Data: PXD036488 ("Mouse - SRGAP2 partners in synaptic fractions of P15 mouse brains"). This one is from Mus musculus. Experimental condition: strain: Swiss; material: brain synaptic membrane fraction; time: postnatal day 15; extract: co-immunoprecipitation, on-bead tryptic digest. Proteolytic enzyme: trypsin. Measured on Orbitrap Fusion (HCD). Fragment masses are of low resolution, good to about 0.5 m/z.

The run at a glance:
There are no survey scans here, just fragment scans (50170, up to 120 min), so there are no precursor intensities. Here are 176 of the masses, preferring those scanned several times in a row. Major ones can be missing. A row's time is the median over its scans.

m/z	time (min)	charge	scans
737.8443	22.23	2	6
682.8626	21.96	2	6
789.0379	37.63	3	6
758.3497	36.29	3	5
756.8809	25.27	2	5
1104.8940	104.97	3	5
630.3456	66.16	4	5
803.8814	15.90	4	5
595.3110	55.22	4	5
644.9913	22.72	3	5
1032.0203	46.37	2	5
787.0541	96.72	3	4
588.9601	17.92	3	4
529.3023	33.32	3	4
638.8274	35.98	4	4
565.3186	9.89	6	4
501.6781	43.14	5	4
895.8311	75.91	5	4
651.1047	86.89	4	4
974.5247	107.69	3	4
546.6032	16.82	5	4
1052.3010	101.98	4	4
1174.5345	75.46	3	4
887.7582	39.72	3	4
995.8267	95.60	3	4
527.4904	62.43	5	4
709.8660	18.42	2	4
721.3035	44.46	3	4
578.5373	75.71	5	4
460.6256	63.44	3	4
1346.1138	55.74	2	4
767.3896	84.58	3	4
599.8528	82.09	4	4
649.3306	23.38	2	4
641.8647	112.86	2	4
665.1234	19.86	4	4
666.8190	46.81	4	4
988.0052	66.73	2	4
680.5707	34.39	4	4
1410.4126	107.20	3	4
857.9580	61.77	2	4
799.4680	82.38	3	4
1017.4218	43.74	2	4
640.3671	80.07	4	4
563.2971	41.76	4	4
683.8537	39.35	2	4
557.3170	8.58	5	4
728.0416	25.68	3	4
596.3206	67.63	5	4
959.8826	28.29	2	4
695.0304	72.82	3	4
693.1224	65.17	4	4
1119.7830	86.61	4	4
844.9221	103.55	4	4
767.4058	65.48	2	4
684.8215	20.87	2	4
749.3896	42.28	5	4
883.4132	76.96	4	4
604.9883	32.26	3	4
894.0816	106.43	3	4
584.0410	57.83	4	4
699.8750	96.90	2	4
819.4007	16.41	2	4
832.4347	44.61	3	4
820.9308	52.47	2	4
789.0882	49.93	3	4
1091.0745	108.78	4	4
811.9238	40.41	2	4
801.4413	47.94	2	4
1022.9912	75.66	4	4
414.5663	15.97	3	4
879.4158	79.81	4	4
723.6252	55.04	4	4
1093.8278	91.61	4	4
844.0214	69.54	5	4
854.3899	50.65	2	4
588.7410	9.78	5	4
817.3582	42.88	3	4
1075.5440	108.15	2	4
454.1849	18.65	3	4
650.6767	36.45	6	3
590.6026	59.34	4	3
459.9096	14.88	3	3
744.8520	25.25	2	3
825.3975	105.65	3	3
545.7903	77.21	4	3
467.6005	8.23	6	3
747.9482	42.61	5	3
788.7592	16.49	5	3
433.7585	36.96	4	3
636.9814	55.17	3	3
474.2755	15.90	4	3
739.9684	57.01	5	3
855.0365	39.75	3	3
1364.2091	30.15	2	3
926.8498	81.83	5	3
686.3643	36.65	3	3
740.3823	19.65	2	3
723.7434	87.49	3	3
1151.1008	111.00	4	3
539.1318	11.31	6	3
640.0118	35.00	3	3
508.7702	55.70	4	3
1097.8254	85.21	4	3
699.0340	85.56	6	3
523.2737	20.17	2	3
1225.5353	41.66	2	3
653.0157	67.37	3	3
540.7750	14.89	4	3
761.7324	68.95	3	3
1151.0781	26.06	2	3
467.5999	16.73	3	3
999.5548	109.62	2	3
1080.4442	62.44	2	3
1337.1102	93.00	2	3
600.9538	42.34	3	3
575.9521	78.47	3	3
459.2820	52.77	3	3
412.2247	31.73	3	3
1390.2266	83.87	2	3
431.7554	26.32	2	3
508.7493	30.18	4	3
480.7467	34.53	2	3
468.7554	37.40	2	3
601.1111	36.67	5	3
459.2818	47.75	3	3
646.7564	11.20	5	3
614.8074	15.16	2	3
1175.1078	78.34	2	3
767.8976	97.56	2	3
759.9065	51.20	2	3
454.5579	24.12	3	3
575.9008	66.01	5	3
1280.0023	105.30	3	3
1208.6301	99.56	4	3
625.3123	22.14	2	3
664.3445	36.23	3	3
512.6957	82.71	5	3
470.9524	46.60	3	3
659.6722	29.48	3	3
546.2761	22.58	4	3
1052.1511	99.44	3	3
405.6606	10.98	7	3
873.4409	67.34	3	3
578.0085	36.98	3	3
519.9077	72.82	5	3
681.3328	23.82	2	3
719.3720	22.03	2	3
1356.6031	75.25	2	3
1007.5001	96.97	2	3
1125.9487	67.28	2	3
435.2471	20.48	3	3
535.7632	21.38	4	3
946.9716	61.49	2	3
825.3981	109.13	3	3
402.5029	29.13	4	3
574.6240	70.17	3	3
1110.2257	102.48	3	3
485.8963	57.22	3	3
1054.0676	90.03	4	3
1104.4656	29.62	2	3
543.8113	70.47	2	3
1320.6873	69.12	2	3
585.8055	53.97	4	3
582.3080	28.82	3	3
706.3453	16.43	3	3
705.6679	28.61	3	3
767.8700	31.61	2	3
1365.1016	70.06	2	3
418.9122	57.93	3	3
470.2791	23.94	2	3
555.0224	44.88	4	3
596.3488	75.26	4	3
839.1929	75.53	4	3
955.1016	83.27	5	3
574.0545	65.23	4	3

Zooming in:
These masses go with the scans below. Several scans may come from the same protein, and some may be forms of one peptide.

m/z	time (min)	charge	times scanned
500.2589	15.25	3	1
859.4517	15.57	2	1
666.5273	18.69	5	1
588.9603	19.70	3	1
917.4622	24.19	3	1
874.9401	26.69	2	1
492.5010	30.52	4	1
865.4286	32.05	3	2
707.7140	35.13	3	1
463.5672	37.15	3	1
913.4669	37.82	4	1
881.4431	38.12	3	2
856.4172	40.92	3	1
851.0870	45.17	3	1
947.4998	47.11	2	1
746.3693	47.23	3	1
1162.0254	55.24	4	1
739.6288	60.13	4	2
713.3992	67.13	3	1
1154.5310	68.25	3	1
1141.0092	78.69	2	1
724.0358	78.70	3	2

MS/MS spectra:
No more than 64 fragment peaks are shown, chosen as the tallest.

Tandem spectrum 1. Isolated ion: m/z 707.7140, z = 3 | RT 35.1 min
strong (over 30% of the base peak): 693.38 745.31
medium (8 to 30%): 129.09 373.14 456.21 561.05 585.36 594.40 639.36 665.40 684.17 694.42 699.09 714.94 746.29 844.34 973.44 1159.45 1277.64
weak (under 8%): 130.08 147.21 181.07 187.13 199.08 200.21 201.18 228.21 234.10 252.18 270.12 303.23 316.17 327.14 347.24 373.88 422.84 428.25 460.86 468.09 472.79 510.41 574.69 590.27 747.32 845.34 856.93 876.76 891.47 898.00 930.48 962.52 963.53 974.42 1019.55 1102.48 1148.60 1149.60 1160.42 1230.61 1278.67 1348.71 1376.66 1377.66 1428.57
Peptide call: ARGPIVVPTAGEEVPGNSGSVK
Conf.: probable, 90%
Labelled peaks: 745.31 y8, 693.38 b7, 746.29 y8+i, 373.14 y4-17 or y8^2, 594.40 b6, 694.42 b7+i, 1277.64 b13, 639.36 b13^2, 665.40 a7, 844.34 y9, 714.94 y15^2, 129.09 y1-18, 684.17 y21^3, 1159.45 y12, 973.44 y10, 962.52 b10, 510.41 b11^2, 1278.67 b13+i, 1019.55 b11, 574.69 b12^2, 891.47 b9, 316.17 y3-17, 1148.60 b12, 1376.66 b14, 422.84 y9^2, 845.34 y9+i, 1102.48 y11, 347.24 b7^2, 1428.57 y15, 1160.42 y12+i, 963.53 b10+i, 1230.61 y13, 974.42 y10+i, 1377.66 b14+i, 1149.60 b12+i

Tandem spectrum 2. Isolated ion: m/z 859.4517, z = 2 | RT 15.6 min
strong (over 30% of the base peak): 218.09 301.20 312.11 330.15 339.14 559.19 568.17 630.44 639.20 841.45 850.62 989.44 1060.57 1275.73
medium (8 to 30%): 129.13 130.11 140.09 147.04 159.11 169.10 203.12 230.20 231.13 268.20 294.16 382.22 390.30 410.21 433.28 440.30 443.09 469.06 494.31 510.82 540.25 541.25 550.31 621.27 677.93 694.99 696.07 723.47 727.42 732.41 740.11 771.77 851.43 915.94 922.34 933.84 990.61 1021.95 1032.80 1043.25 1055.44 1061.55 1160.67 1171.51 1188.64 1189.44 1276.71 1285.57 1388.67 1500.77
Peptide call: ETVLSQAKEGELSQAK
Conf.: secure, 99%
Labelled peaks: 850.62 p-18^2, 1275.73 y12, 312.11 b3-18, 989.44 y9, 1060.57 y10, 218.09 y2, 330.15 b3, 1388.67 y13, 433.28 y4, 129.13 y1-18, 1276.71 y12+i, 732.41 y7, 694.99 y13^2, 443.09 b4, 990.61 y9+i, 1061.55 y10+i, 203.12 a2, 1188.64 y11, 1285.57 b12, 1171.51 y11-17, 147.04 y1, 1500.77 b14

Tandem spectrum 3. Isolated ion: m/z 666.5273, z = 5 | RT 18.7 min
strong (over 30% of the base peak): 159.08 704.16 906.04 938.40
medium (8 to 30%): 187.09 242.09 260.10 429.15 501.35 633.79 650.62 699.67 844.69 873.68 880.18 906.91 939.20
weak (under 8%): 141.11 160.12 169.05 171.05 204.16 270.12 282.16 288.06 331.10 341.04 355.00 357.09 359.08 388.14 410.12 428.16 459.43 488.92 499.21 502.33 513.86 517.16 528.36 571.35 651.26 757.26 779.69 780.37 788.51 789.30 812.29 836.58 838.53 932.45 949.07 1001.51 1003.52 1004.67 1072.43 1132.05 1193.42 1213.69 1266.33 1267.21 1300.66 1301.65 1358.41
Peptide call: SVTSAAPPSPATTHQHSLEEPSN(deam)GIRESAPSGK
Conf.: probable, 95%
Labelled peaks: 159.08 a2, 938.40 y27^3, 906.04 y26^3, 844.69 y24^3, 187.09 b2, 501.35 y10^2, 873.68 y25^3, 260.10 a3, 880.18 y17^2, 429.15 b5-17, 499.21 b6-18, 169.05 b2-18, 388.14 y4, 836.58 y16^2, 788.51 y22^3, 428.16 b5-18, 1300.66 y13, 288.06 b3, 517.16 b6, 270.12 b3-18, 357.09 b4-18, 1001.51 y10, 459.43 y5, 528.36 y6-18, 1266.33 y24^2, 204.16 y2, 1301.65 y13+i

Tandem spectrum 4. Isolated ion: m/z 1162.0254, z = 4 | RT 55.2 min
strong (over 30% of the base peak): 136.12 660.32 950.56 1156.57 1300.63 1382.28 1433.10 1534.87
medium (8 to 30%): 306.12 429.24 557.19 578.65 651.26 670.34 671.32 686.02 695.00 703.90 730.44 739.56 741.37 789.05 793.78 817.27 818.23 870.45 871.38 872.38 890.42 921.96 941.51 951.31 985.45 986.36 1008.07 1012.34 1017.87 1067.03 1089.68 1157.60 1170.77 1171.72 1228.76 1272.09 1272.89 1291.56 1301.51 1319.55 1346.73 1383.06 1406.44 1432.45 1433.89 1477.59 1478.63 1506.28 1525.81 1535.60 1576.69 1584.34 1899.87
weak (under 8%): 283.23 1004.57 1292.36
Peptide call: unknown

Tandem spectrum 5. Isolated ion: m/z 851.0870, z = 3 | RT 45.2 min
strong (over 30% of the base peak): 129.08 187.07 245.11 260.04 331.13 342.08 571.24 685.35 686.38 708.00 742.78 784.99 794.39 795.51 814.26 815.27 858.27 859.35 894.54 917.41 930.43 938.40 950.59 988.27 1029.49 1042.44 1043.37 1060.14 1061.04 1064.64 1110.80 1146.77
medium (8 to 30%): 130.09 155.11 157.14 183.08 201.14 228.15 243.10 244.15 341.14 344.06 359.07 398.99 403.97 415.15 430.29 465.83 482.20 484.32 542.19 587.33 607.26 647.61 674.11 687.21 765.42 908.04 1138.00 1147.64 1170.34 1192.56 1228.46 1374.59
Peptide call: MQAYQDIKAKEEQELQDIQSR
Conf.: probable, 90%
Labelled peaks: 1146.77 y19^2, 894.54 b15-18^2, 859.35 y7, 260.04 b2, 1029.49 y17^2, 331.13 b3, 1110.80 y18^2, 988.27 y8, 908.04 y15^2, 244.15 y2-18, 157.14 y1-18, 243.10 b2-17, 1374.59 y11, 1228.46 y10-17, 430.29 y7^2 or b11-18^3

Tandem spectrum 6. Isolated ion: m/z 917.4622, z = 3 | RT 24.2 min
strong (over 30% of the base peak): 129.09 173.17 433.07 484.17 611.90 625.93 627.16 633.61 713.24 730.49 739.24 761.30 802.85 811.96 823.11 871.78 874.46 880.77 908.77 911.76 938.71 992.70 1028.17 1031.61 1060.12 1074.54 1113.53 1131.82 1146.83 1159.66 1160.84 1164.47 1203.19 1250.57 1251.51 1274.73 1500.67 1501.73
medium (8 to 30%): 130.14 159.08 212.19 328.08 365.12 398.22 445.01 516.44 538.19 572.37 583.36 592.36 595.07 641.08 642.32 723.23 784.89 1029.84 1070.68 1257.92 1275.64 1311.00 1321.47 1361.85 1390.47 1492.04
Peptide call: RALSQAGEATAGHPEEATVIQAESQAK
Conf.: probable, 90%
Labelled peaks: 1113.53 b12, 625.93 b13^2, 1250.57 b13, 911.76 p-18^3, 129.09 a1 or y1-18, 1500.67 y14, 1251.51 b13+i, 739.24 b15^2, 1074.54 y10, 1501.73 y14+i, 874.46 y8, 1203.19 b24^2, 1274.73 y12, 433.07 y4, 761.30 y7, 1159.66 b23^2, 538.19 b5-18 or y10^2, 1275.64 y12+i, 328.08 y3-18, 398.22 b8-18^2

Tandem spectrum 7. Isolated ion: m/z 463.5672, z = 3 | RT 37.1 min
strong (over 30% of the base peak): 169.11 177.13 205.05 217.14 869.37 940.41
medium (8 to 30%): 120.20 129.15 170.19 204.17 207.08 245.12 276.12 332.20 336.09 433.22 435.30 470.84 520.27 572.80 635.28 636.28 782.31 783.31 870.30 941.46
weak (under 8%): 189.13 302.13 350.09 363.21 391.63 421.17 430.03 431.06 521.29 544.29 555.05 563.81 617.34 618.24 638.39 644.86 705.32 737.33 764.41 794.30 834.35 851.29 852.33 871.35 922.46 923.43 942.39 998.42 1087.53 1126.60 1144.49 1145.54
Peptide call: LMGFASFDSTKGK
Conf.: secure, 99%
Labelled peaks: 217.14 a2, 869.37 y8 or b8, 940.41 y9, 635.28 y6, 782.31 y7, 520.27 y5 or b5, 120.20 immonium F, 129.15 y1-18, 470.84 y9^2, 572.80 y11^2, 941.46 y9+i, 204.17 y2, 332.20 y3, 435.30 y8^2 or b8^2, 636.28 y6+i, 245.12 b2, 783.31 y7+i, 433.22 y4, 544.29 y10^2, 638.39 y12^2, 1144.49 y11, 302.13 b3, 421.17 a4, 922.46 y9-18, 391.63 y7^2, 363.21 y10^3, 563.81 y11-18^2, 617.34 y6-18, 1145.54 y11+i, 764.41 y7-18, 923.43 y9-18+i, 1087.53 y10, 618.24 y6-18+i

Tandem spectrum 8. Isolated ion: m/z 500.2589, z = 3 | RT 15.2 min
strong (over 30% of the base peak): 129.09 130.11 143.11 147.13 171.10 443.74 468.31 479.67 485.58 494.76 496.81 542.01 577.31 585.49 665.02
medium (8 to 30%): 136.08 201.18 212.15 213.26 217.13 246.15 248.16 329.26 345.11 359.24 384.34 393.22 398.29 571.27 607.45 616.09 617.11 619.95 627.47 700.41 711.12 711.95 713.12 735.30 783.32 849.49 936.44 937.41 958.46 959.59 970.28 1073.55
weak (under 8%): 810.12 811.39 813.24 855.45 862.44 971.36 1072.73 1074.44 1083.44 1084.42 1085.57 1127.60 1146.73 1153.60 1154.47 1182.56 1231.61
Peptide call: VAPSAHSFNNDLVK
Conf.: secure, 99%
Labelled peaks: 129.09 y1-18, 665.02 y12^2, 147.13 y1, 443.74 y12^3, 143.11 a2, 171.10 b2, 246.15 y2, 607.45 y11-18^2, 627.47 b12^2, 936.44 y8, 700.41 y13^2, 359.24 y3, 937.41 y8+i, 398.29 a5, 849.49 y7, 1073.55 y9, 1074.44 y9+i, 1231.61 y11, 1127.60 y10-17

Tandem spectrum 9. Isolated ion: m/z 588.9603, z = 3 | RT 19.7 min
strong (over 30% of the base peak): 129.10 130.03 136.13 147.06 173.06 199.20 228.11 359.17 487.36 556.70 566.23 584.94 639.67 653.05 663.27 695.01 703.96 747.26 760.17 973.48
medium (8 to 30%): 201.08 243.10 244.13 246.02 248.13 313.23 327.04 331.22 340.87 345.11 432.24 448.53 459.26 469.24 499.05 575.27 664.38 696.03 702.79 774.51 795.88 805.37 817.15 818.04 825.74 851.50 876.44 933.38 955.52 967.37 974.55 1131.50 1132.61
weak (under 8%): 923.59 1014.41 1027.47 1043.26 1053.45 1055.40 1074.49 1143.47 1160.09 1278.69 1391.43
Peptide call: SSAIQM(ox)GTPELEKETK
Conf.: secure, 99%
Labelled peaks: 695.01 b13^2, 487.36 y8^2, 129.10 y1-18, 973.48 y8, 147.06 y1, 566.23 y10^2 or b11^2, 228.11 b3-18, 663.27 a7, 760.17 y13^2, 703.96 y12^2, 747.26 y6, 359.17 b4, 639.67 y11^2, 246.02 b3, 248.13 y2, 974.55 y8+i, 795.88 y14^2, 876.44 y7, 469.24 b5-18, 331.22 a4, 459.26 a5, 1131.50 b11 or y10, 955.52 y8-18, 1278.69 y11, 1074.49 y9

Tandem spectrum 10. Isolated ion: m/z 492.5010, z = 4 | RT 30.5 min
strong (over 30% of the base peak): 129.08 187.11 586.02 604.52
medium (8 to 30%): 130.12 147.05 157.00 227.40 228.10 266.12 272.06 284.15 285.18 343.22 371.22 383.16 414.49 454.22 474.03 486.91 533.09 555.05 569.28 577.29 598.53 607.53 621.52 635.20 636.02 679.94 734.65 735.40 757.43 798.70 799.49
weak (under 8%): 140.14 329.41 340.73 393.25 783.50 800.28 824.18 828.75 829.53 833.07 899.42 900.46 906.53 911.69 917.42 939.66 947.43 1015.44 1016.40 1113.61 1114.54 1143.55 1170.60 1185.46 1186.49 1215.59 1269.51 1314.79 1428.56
Peptide call: GVDVKDGLRDDVEDAVHK
Conf.: secure, 99%
Labelled peaks: 129.08 a2 or y1-18, 586.02 b11^2, 604.52 y16^3, 569.28 y5, 284.15 y2, 157.00 b2, 533.09 y14^3, 272.06 b3, 757.43 b14^2, 147.05 y1, 635.20 b12^2, 454.22 y4, 266.12 y2-18, 607.53 b17^3, 228.10 y4^2, 383.16 y3, 371.22 b4, 798.70 y14^2, 343.22 y9^3 or a4, 734.65 y13^2, 1170.60 b11, 1269.51 b12

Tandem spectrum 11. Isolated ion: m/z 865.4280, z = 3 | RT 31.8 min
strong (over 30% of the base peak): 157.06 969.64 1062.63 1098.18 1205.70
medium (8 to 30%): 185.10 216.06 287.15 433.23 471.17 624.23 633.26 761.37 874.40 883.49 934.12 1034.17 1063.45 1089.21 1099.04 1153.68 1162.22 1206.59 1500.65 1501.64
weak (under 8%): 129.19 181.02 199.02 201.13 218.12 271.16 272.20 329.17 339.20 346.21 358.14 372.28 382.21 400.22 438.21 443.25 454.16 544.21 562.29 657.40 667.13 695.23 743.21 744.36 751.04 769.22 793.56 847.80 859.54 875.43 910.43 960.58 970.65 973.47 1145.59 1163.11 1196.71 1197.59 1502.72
Compared with scan 6, this peptide measures about 156.10 Da lighter. Recurring here: that scan's y4, y7, y8 and y14.
Peptide call: ALSQAGEATAGHPEEATVIQAESQAK
Conf.: secure, 99%
Labelled peaks: 1062.63 y21^2, 1098.18 y22^2, 1205.70 y24^2, 157.06 a2, 969.64 y19^2, 185.10 b2, 1500.65 y14, 934.12 y18^2, 874.40 y8, 1501.64 y14+i, 761.37 y7, 1034.17 y20^2, 633.26 y6, 471.17 b5, 433.23 y4, 1162.22 y23^2, 1089.21 y22-18^2, 883.49 y17^2, 973.47 y9, 1196.71 y24-18^2, 400.22 b4, 562.29 y5, 875.43 y8+i, 751.04 y14^2, 272.20 b3, 744.36 y7-17, 382.21 b4-18, 1145.59 y11, 443.25 a5, 847.80 y16^2, 657.40 b7, 454.16 b5-17, 218.12 y2, 544.21 y5-18, 346.21 y3, 960.58 y19-18^2

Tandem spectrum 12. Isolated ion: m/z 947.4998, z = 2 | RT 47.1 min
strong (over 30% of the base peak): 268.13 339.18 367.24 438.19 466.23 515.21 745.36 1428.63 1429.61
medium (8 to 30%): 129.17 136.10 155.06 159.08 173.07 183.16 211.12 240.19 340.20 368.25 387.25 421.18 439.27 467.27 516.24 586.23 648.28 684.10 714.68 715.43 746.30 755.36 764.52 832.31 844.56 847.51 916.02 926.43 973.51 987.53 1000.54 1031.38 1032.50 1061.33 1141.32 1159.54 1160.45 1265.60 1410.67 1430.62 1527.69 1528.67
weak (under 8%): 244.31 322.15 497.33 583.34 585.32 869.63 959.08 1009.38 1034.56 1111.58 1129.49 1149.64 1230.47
Compared with scan 1, this peptide measures about 227.14 Da lighter. Shared peaks include scan 1's y8, y9, y10, y12, y13 and y15. Moved by the same mass: that scan's b6 to 367.24 (b4 here), b7 to 466.23 (b5 here), b14 to 1149.64 (b12 here).
Peptide call: GPIVVPTAGEEVPGNSGSVK
Conf.: secure, 99%
Labelled peaks: 1429.61 y15+i, 1428.63 y15, 745.36 y8, 367.24 b4, 438.19 a5, 466.23 b5, 339.18 a4, 268.13 b3, 746.30 y8+i, 368.25 b4+i, 764.52 y16^2 or a9, 755.36 y16-18^2, 467.27 b5+i, 973.51 y10, 1527.69 y16, 240.19 a3, 155.06 b2, 129.17 y1-18, 1528.67 y16+i, 844.56 y9, 1159.54 y12, 1410.67 y15-18, 648.28 y7, 1149.64 b12, 1230.47 y13

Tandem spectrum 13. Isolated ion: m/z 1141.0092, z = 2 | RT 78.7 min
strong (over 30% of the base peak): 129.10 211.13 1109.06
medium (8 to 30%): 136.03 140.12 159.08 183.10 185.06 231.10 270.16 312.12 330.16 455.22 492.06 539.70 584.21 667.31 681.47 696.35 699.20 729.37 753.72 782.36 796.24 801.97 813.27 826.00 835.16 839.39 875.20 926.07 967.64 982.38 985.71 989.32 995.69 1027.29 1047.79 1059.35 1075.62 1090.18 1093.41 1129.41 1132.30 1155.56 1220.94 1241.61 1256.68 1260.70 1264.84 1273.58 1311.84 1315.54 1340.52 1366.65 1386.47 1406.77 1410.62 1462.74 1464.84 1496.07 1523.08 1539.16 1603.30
Peptide call: (pyro)-QITEEDLEGKTEEEIEM(ox)MK
Conf.: uncertain, 55%
Also possible: (pyro)-QITEEDLEGKTEEEIEMM(ox)K - outside chance, 35%
The doubt is over which residue is modified.
Labelled peaks (top candidate): 129.10 y1-18, 1340.52 y11, 667.31 y5, 699.20 b6, 1155.56 y9, 584.21 b5, 455.22 b4, 796.24 y6

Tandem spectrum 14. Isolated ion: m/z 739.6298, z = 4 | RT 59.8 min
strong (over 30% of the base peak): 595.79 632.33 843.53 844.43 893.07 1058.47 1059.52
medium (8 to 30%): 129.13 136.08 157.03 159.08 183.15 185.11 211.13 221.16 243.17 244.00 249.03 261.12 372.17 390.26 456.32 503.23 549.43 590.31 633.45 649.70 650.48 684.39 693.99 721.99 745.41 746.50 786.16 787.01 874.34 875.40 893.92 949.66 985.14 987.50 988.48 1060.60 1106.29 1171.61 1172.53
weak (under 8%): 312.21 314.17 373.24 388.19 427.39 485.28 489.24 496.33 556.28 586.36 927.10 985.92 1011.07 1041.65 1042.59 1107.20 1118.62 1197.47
Peptide call: KSQESHISNSVTSGENVIAIELELENK
Conf.: secure, 99%
Labelled peaks: 843.53 b16^2, 893.07 b17^2, 1058.47 y9, 1059.52 y9+i, 595.79 b17^3, 632.33 y5, 874.34 y7, 985.14 b19^2, 786.16 y14^2 or b15^2, 987.50 y8, 745.41 y6, 875.40 y7+i, 1171.61 y10, 988.48 y8+i, 261.12 y2, 949.66 b18^2, 721.99 b14^2, 503.23 y4, 1172.53 y10+i, 129.13 y1-18, 746.50 y6+i, 649.70 b12^2, 633.45 y5+i, 1106.29 b21^2, 372.17 y3-18, 390.26 y3, 586.36 y10^2, 1197.47 b11, 485.28 y4-18

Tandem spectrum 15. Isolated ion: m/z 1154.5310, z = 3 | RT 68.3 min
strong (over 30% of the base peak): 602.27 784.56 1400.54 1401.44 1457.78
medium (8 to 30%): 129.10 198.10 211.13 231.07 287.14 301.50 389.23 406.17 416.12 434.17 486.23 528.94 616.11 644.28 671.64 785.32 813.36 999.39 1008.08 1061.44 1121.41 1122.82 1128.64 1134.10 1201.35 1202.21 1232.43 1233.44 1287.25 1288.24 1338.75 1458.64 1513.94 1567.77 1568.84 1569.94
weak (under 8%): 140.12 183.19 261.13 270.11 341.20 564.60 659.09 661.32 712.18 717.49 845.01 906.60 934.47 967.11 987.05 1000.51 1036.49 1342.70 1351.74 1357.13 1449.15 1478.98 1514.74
Peptide call: AGSAFLNPEGDSSTEAENDPQLTFYTDPSRSR at M+2
Conf.: uncertain, 55%
Also possible: AGSAFLNPEGDSSTEAEN(deam)DPQLTFYTDPSRSR at M+1 - outside chance, 30%; something unlisted - outside chance, 15%
Deamidation and a 13C precursor both add about 1 Da.
Labelled peaks (top candidate): 1400.54 y25^2, 784.56 y13^2, 602.27 y5, 434.17 b5, 416.12 b5-18, 1567.77 y13, 1287.25 y23^2, 1513.94 y27^2, 1201.35 y21^2, 287.14 b4, 999.39 y17^2, 1568.84 y13+i, 644.28 b7-17, 198.10 b3-18, 406.17 a5, 1128.64 y9, 129.10 b2, 1342.70 y11, 270.11 b4-17, 661.32 b7, 1351.74 y24^2, 717.49 y6

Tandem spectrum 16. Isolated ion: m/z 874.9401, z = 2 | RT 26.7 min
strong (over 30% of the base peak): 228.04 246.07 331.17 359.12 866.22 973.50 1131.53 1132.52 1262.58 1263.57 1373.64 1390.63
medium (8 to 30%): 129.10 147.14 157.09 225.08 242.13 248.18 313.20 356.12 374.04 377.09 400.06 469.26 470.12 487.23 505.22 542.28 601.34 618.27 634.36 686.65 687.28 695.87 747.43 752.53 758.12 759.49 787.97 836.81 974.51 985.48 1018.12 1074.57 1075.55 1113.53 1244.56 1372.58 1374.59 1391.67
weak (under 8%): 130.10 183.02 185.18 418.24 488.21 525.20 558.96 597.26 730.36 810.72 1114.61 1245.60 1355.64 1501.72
Compared with scan 9, this peptide measures about 15.99 Da lighter. Recurring here: that scan's b3, b4, y2, y6, y8 and y9. Shifted by that mass, divided by the ion's charge: that scan's y11 to 1262.58, y12^2 to 695.87, y13^2 to 752.53, y14^2 to 787.97.
Peptide call: SSAIQMGTPELEKETK
Conf.: secure, 99%
Labelled peaks: 1131.53 y10, 973.50 y8, 1262.58 y11, 246.07 b3, 228.04 b3-18, 866.22 p-18^2, 359.12 b4, 1132.52 y10+i, 1390.63 y12, 331.17 a4, 1263.57 y11+i, 1373.64 y12-17, 505.22 y4, 974.51 y8+i, 487.23 b5, 695.87 y12^2, 157.09 b2-18, 248.18 y2, 1074.57 y9, 1391.67 y12+i, 618.27 b6, 469.26 b5-18, 747.43 y6, 1244.56 b12, 752.53 y13^2, 129.10 y1-18, 1374.59 y12-17+i, 147.14 y1 or a2, 634.36 y5, 377.09 y3, 787.97 y14^2, 1372.58 b13, 985.48 b10-17, 1113.53 y10-18, 1075.55 y9+i, 601.34 b6-17, 1355.64 b13-17, 730.36 y6-17, 1501.72 b14

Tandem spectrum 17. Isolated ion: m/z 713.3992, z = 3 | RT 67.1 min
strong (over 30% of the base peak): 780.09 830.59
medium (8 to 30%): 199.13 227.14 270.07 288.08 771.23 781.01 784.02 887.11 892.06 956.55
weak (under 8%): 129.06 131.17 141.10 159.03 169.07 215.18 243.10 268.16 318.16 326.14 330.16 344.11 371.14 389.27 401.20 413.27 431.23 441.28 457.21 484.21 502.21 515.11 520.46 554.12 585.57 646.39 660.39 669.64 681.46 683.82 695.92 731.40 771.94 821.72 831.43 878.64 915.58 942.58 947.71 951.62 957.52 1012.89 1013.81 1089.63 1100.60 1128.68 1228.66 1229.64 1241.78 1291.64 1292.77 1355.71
Peptide call: ILETDPLQQGQALASALKNK
Conf.: secure, 99%
Labelled peaks: 784.02 y15^2, 199.13 a2, 956.55 y18^2, 227.14 b2, 892.06 y17^2, 731.40 y7, 502.21 y4, 243.10 y2-18, 129.06 y1-18, 389.27 y3, 660.39 y6, 131.17 y2^2, 915.58 y9, 1228.66 y12, 457.21 b4, 1100.60 y11, 1229.64 y12+i

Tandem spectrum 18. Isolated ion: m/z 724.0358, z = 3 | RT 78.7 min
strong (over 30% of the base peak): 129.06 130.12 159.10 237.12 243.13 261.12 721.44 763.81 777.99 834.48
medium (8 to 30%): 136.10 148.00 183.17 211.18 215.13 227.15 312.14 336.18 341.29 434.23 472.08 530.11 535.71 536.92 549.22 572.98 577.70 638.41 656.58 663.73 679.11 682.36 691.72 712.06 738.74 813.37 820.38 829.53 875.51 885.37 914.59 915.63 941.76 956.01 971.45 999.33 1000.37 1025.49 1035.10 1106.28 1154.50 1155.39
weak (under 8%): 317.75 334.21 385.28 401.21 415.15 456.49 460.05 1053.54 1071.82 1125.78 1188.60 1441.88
Peptide call: VHVTKDMTLEGDDLILEIE
Conf.: secure, 99%
Labelled peaks: 777.99 b14^2, 721.44 b13^2, 130.12 y1-18, 834.48 b15^2, 261.12 y2, 237.12 b2, 148.00 y1, 663.73 b12^2, 1025.49 b9, 336.18 b3, 1154.50 b10, 577.70 b10^2, 1441.88 b13

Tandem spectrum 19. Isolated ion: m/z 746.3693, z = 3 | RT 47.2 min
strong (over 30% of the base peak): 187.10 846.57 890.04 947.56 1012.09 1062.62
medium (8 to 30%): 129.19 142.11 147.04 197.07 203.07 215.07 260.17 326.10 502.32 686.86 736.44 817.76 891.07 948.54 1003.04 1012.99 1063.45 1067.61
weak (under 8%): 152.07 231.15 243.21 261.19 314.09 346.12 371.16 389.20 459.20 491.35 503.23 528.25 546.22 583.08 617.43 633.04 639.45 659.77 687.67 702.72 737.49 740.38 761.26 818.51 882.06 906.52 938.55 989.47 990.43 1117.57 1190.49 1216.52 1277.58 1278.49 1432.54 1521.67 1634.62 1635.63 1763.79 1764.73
Peptide call: LTEDSGYVRVQGEADDLEIK
Conf.: secure, 99%
Labelled peaks: 1012.09 y18^2, 947.56 y17^2, 890.04 y16^2, 1062.62 y19^2, 187.10 a2, 846.57 y15^2, 215.07 b2, 260.17 y2, 736.44 y13^2, 1003.04 y18-18^2, 197.07 b2-18, 147.04 y1, 129.19 y1-18, 502.32 y4, 686.86 y12^2, 326.10 b3-18, 817.76 y14^2, 617.43 y5, 740.38 p-18^3, 371.16 y3-18, 938.55 y17-18^2, 459.20 b4, 389.20 y3, 243.21 y2-17, 546.22 b5, 503.23 y4+i, 528.25 b5-18, 1117.57 y10, 491.35 y13^3, 1216.52 y11

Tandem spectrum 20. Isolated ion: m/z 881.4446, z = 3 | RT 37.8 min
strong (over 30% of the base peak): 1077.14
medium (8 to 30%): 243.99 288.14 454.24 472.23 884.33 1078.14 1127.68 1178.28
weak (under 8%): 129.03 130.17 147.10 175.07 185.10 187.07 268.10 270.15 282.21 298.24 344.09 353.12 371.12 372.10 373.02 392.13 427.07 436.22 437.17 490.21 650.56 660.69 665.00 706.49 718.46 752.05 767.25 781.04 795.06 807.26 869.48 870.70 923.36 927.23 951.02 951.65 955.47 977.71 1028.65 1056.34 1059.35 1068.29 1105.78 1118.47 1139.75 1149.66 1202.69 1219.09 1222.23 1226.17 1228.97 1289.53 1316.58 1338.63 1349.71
Peptide call: ADTTTPTTSAITASRSESPPPLSEPK
Conf.: secure, 99%
Labelled peaks: 1077.14 y21^2, 1127.68 y22^2, 472.23 b5-18, 884.33 y17^2, 288.14 b3, 243.99 y2, 1178.28 y23^2, 129.03 y1-18, 1028.65 y20^2, 371.12 b4-18, 490.21 b5, 767.25 y7, 147.10 y1

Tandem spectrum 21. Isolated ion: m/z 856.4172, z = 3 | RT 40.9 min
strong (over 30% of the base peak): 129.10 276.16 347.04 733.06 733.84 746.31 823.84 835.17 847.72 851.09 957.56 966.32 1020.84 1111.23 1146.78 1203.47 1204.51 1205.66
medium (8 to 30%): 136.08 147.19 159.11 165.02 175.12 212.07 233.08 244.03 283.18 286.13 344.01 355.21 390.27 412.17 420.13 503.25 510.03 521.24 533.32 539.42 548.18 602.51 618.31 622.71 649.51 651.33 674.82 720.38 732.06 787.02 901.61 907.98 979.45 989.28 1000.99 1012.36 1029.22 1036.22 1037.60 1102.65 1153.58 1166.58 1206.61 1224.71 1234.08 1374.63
Relative to scan 5, the neutral mass is about 15.99 Da heavier. Recurring here: that scan's y11, y15^2, y18^2 and y19^2. Shifted by that mass: that scan's b2 to 276.16, b3 to 347.04.
Peptide call: M(ox)QAYQDIKAKEEQELQDIQSR
Conf.: secure, 99%
Labelled peaks: 1146.78 y19^2, 1111.23 y18^2, 276.16 b2, 746.31 y6, 347.04 b3, 503.25 y4, 907.98 y15^2, 618.31 y5, 136.08 immonium Y, 390.27 y3, 1374.63 y11, 1153.58 b19^2, 510.03 b4, 533.32 b9^2, 175.12 y1, 244.03 y2-18

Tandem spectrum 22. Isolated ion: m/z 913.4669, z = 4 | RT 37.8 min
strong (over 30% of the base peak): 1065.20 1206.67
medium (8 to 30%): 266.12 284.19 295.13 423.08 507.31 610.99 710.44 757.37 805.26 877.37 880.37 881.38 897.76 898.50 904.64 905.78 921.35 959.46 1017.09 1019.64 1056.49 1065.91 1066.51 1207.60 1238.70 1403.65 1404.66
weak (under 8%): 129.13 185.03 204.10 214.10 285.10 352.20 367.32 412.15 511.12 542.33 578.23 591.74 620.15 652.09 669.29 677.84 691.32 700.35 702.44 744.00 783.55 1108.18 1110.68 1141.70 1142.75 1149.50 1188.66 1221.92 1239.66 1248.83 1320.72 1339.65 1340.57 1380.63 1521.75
Peptide call: LNGIAKGPGLSTEPSVPDAQVSTRPSQSAGNADVNSK at M+1
Conf.: uncertain, 40%
Also possible: LNGIAKGPGLSTEPSVPDAQVSTRPSQSAGN(deam)ADVNSK - outside chance, 25%; LNGIAKGPGLSTEPSVPDAQVSTRPSQSAGNADVN(deam)SK - outside chance, 15%; something unlisted - outside chance, 20%
Labelled peaks (top candidate): 1065.20 y21^2, 1206.67 y24^2, 904.64 b10-17 or y27-18^3, 1238.70 b13, 1056.49 y21-17^2 or y21-18^2, 710.44 y21^3, 881.38 y26^3, 959.46 y19^2, 921.35 b10, 1239.66 b13+i, 1110.68 b23^2, 1521.75 b16, 129.13 y1-18, 1188.66 b24^2, 1141.70 y35^3

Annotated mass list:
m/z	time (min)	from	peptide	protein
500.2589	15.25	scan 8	VAPSAHSFNNDLVK	Agtpbp1
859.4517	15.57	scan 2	ETVLSQAKEGELSQAK	Akap5
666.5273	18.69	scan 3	SVTSAAPPSPATTHQHSLEEPSN(deam)GIRESAPSGK	Akap5
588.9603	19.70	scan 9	SSAIQM(ox)GTPELEKETK	Akap5
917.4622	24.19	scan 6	RALSQAGEATAGHPEEATVIQAESQAK	Akap5
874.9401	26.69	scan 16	SSAIQMGTPELEKETK	Akap5
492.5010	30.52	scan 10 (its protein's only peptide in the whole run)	GVDVKDGLRDDVEDAVHK	Otud3 (rests on one peptide)
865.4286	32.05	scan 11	ALSQAGEATAGHPEEATVIQAESQAK	Akap5
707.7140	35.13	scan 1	ARGPIVVPTAGEEVPGNSGSVK	Agtpbp1
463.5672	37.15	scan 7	LMGFASFDSTKGK	Snrnp27
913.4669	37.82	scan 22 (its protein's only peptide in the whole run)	LNGIAKGPGLSTEPSVPDAQVSTRPSQSAGNADVNSK at M+1 (only a guess)	Nop2, if the peptide is right (rests on one peptide)
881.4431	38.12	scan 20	ADTTTPTTSAITASRSESPPPLSEPK	Brd3
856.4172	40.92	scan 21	M(ox)QAYQDIKAKEEQELQDIQSR	Gpm6b
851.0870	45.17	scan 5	MQAYQDIKAKEEQELQDIQSR	Gpm6b
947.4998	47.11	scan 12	GPIVVPTAGEEVPGNSGSVK	Agtpbp1
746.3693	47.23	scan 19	LTEDSGYVRVQGEADDLEIK	Akap5
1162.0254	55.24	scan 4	no label	-
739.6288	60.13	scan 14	KSQESHISNSVTSGENVIAIELELENK	Akap5
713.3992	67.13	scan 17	ILETDPLQQGQALASALKNK	Gnl3l
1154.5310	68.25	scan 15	AGSAFLNPEGDSSTEAENDPQLTFYTDPSRSR at M+2 (uncertain)	Astn1
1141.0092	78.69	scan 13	(pyro)-QITEEDLEGKTEEEIEM(ox)MK (site uncertain)	Snrnp27
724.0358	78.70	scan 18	VHVTKDMTLEGDDLILEIE	Pc

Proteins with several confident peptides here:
- Scans 1, 8 and 12: 3 peptides of Cytosolic carboxypeptidase 1 (Agtpbp1, Q641K1). These scans cover residues 452-473 and 510-523 of its 1218 residues.
- Scans 2, 3, 6, 9, 11, 14, 16 and 19: 7 peptides of A-kinase anchor protein 5 (Akap5, D3YVF0). These scans cover residues 138-157, 186-228, 254-286, 318-344 and 361-376 of its 745 residues.
- Scans 7 and 13: 2 peptides of U4/U6.U5 small nuclear ribonucleoprotein 27 kDa protein (Snrnp27, Q8K194). These scans cover residues 87-118 of its 155 residues.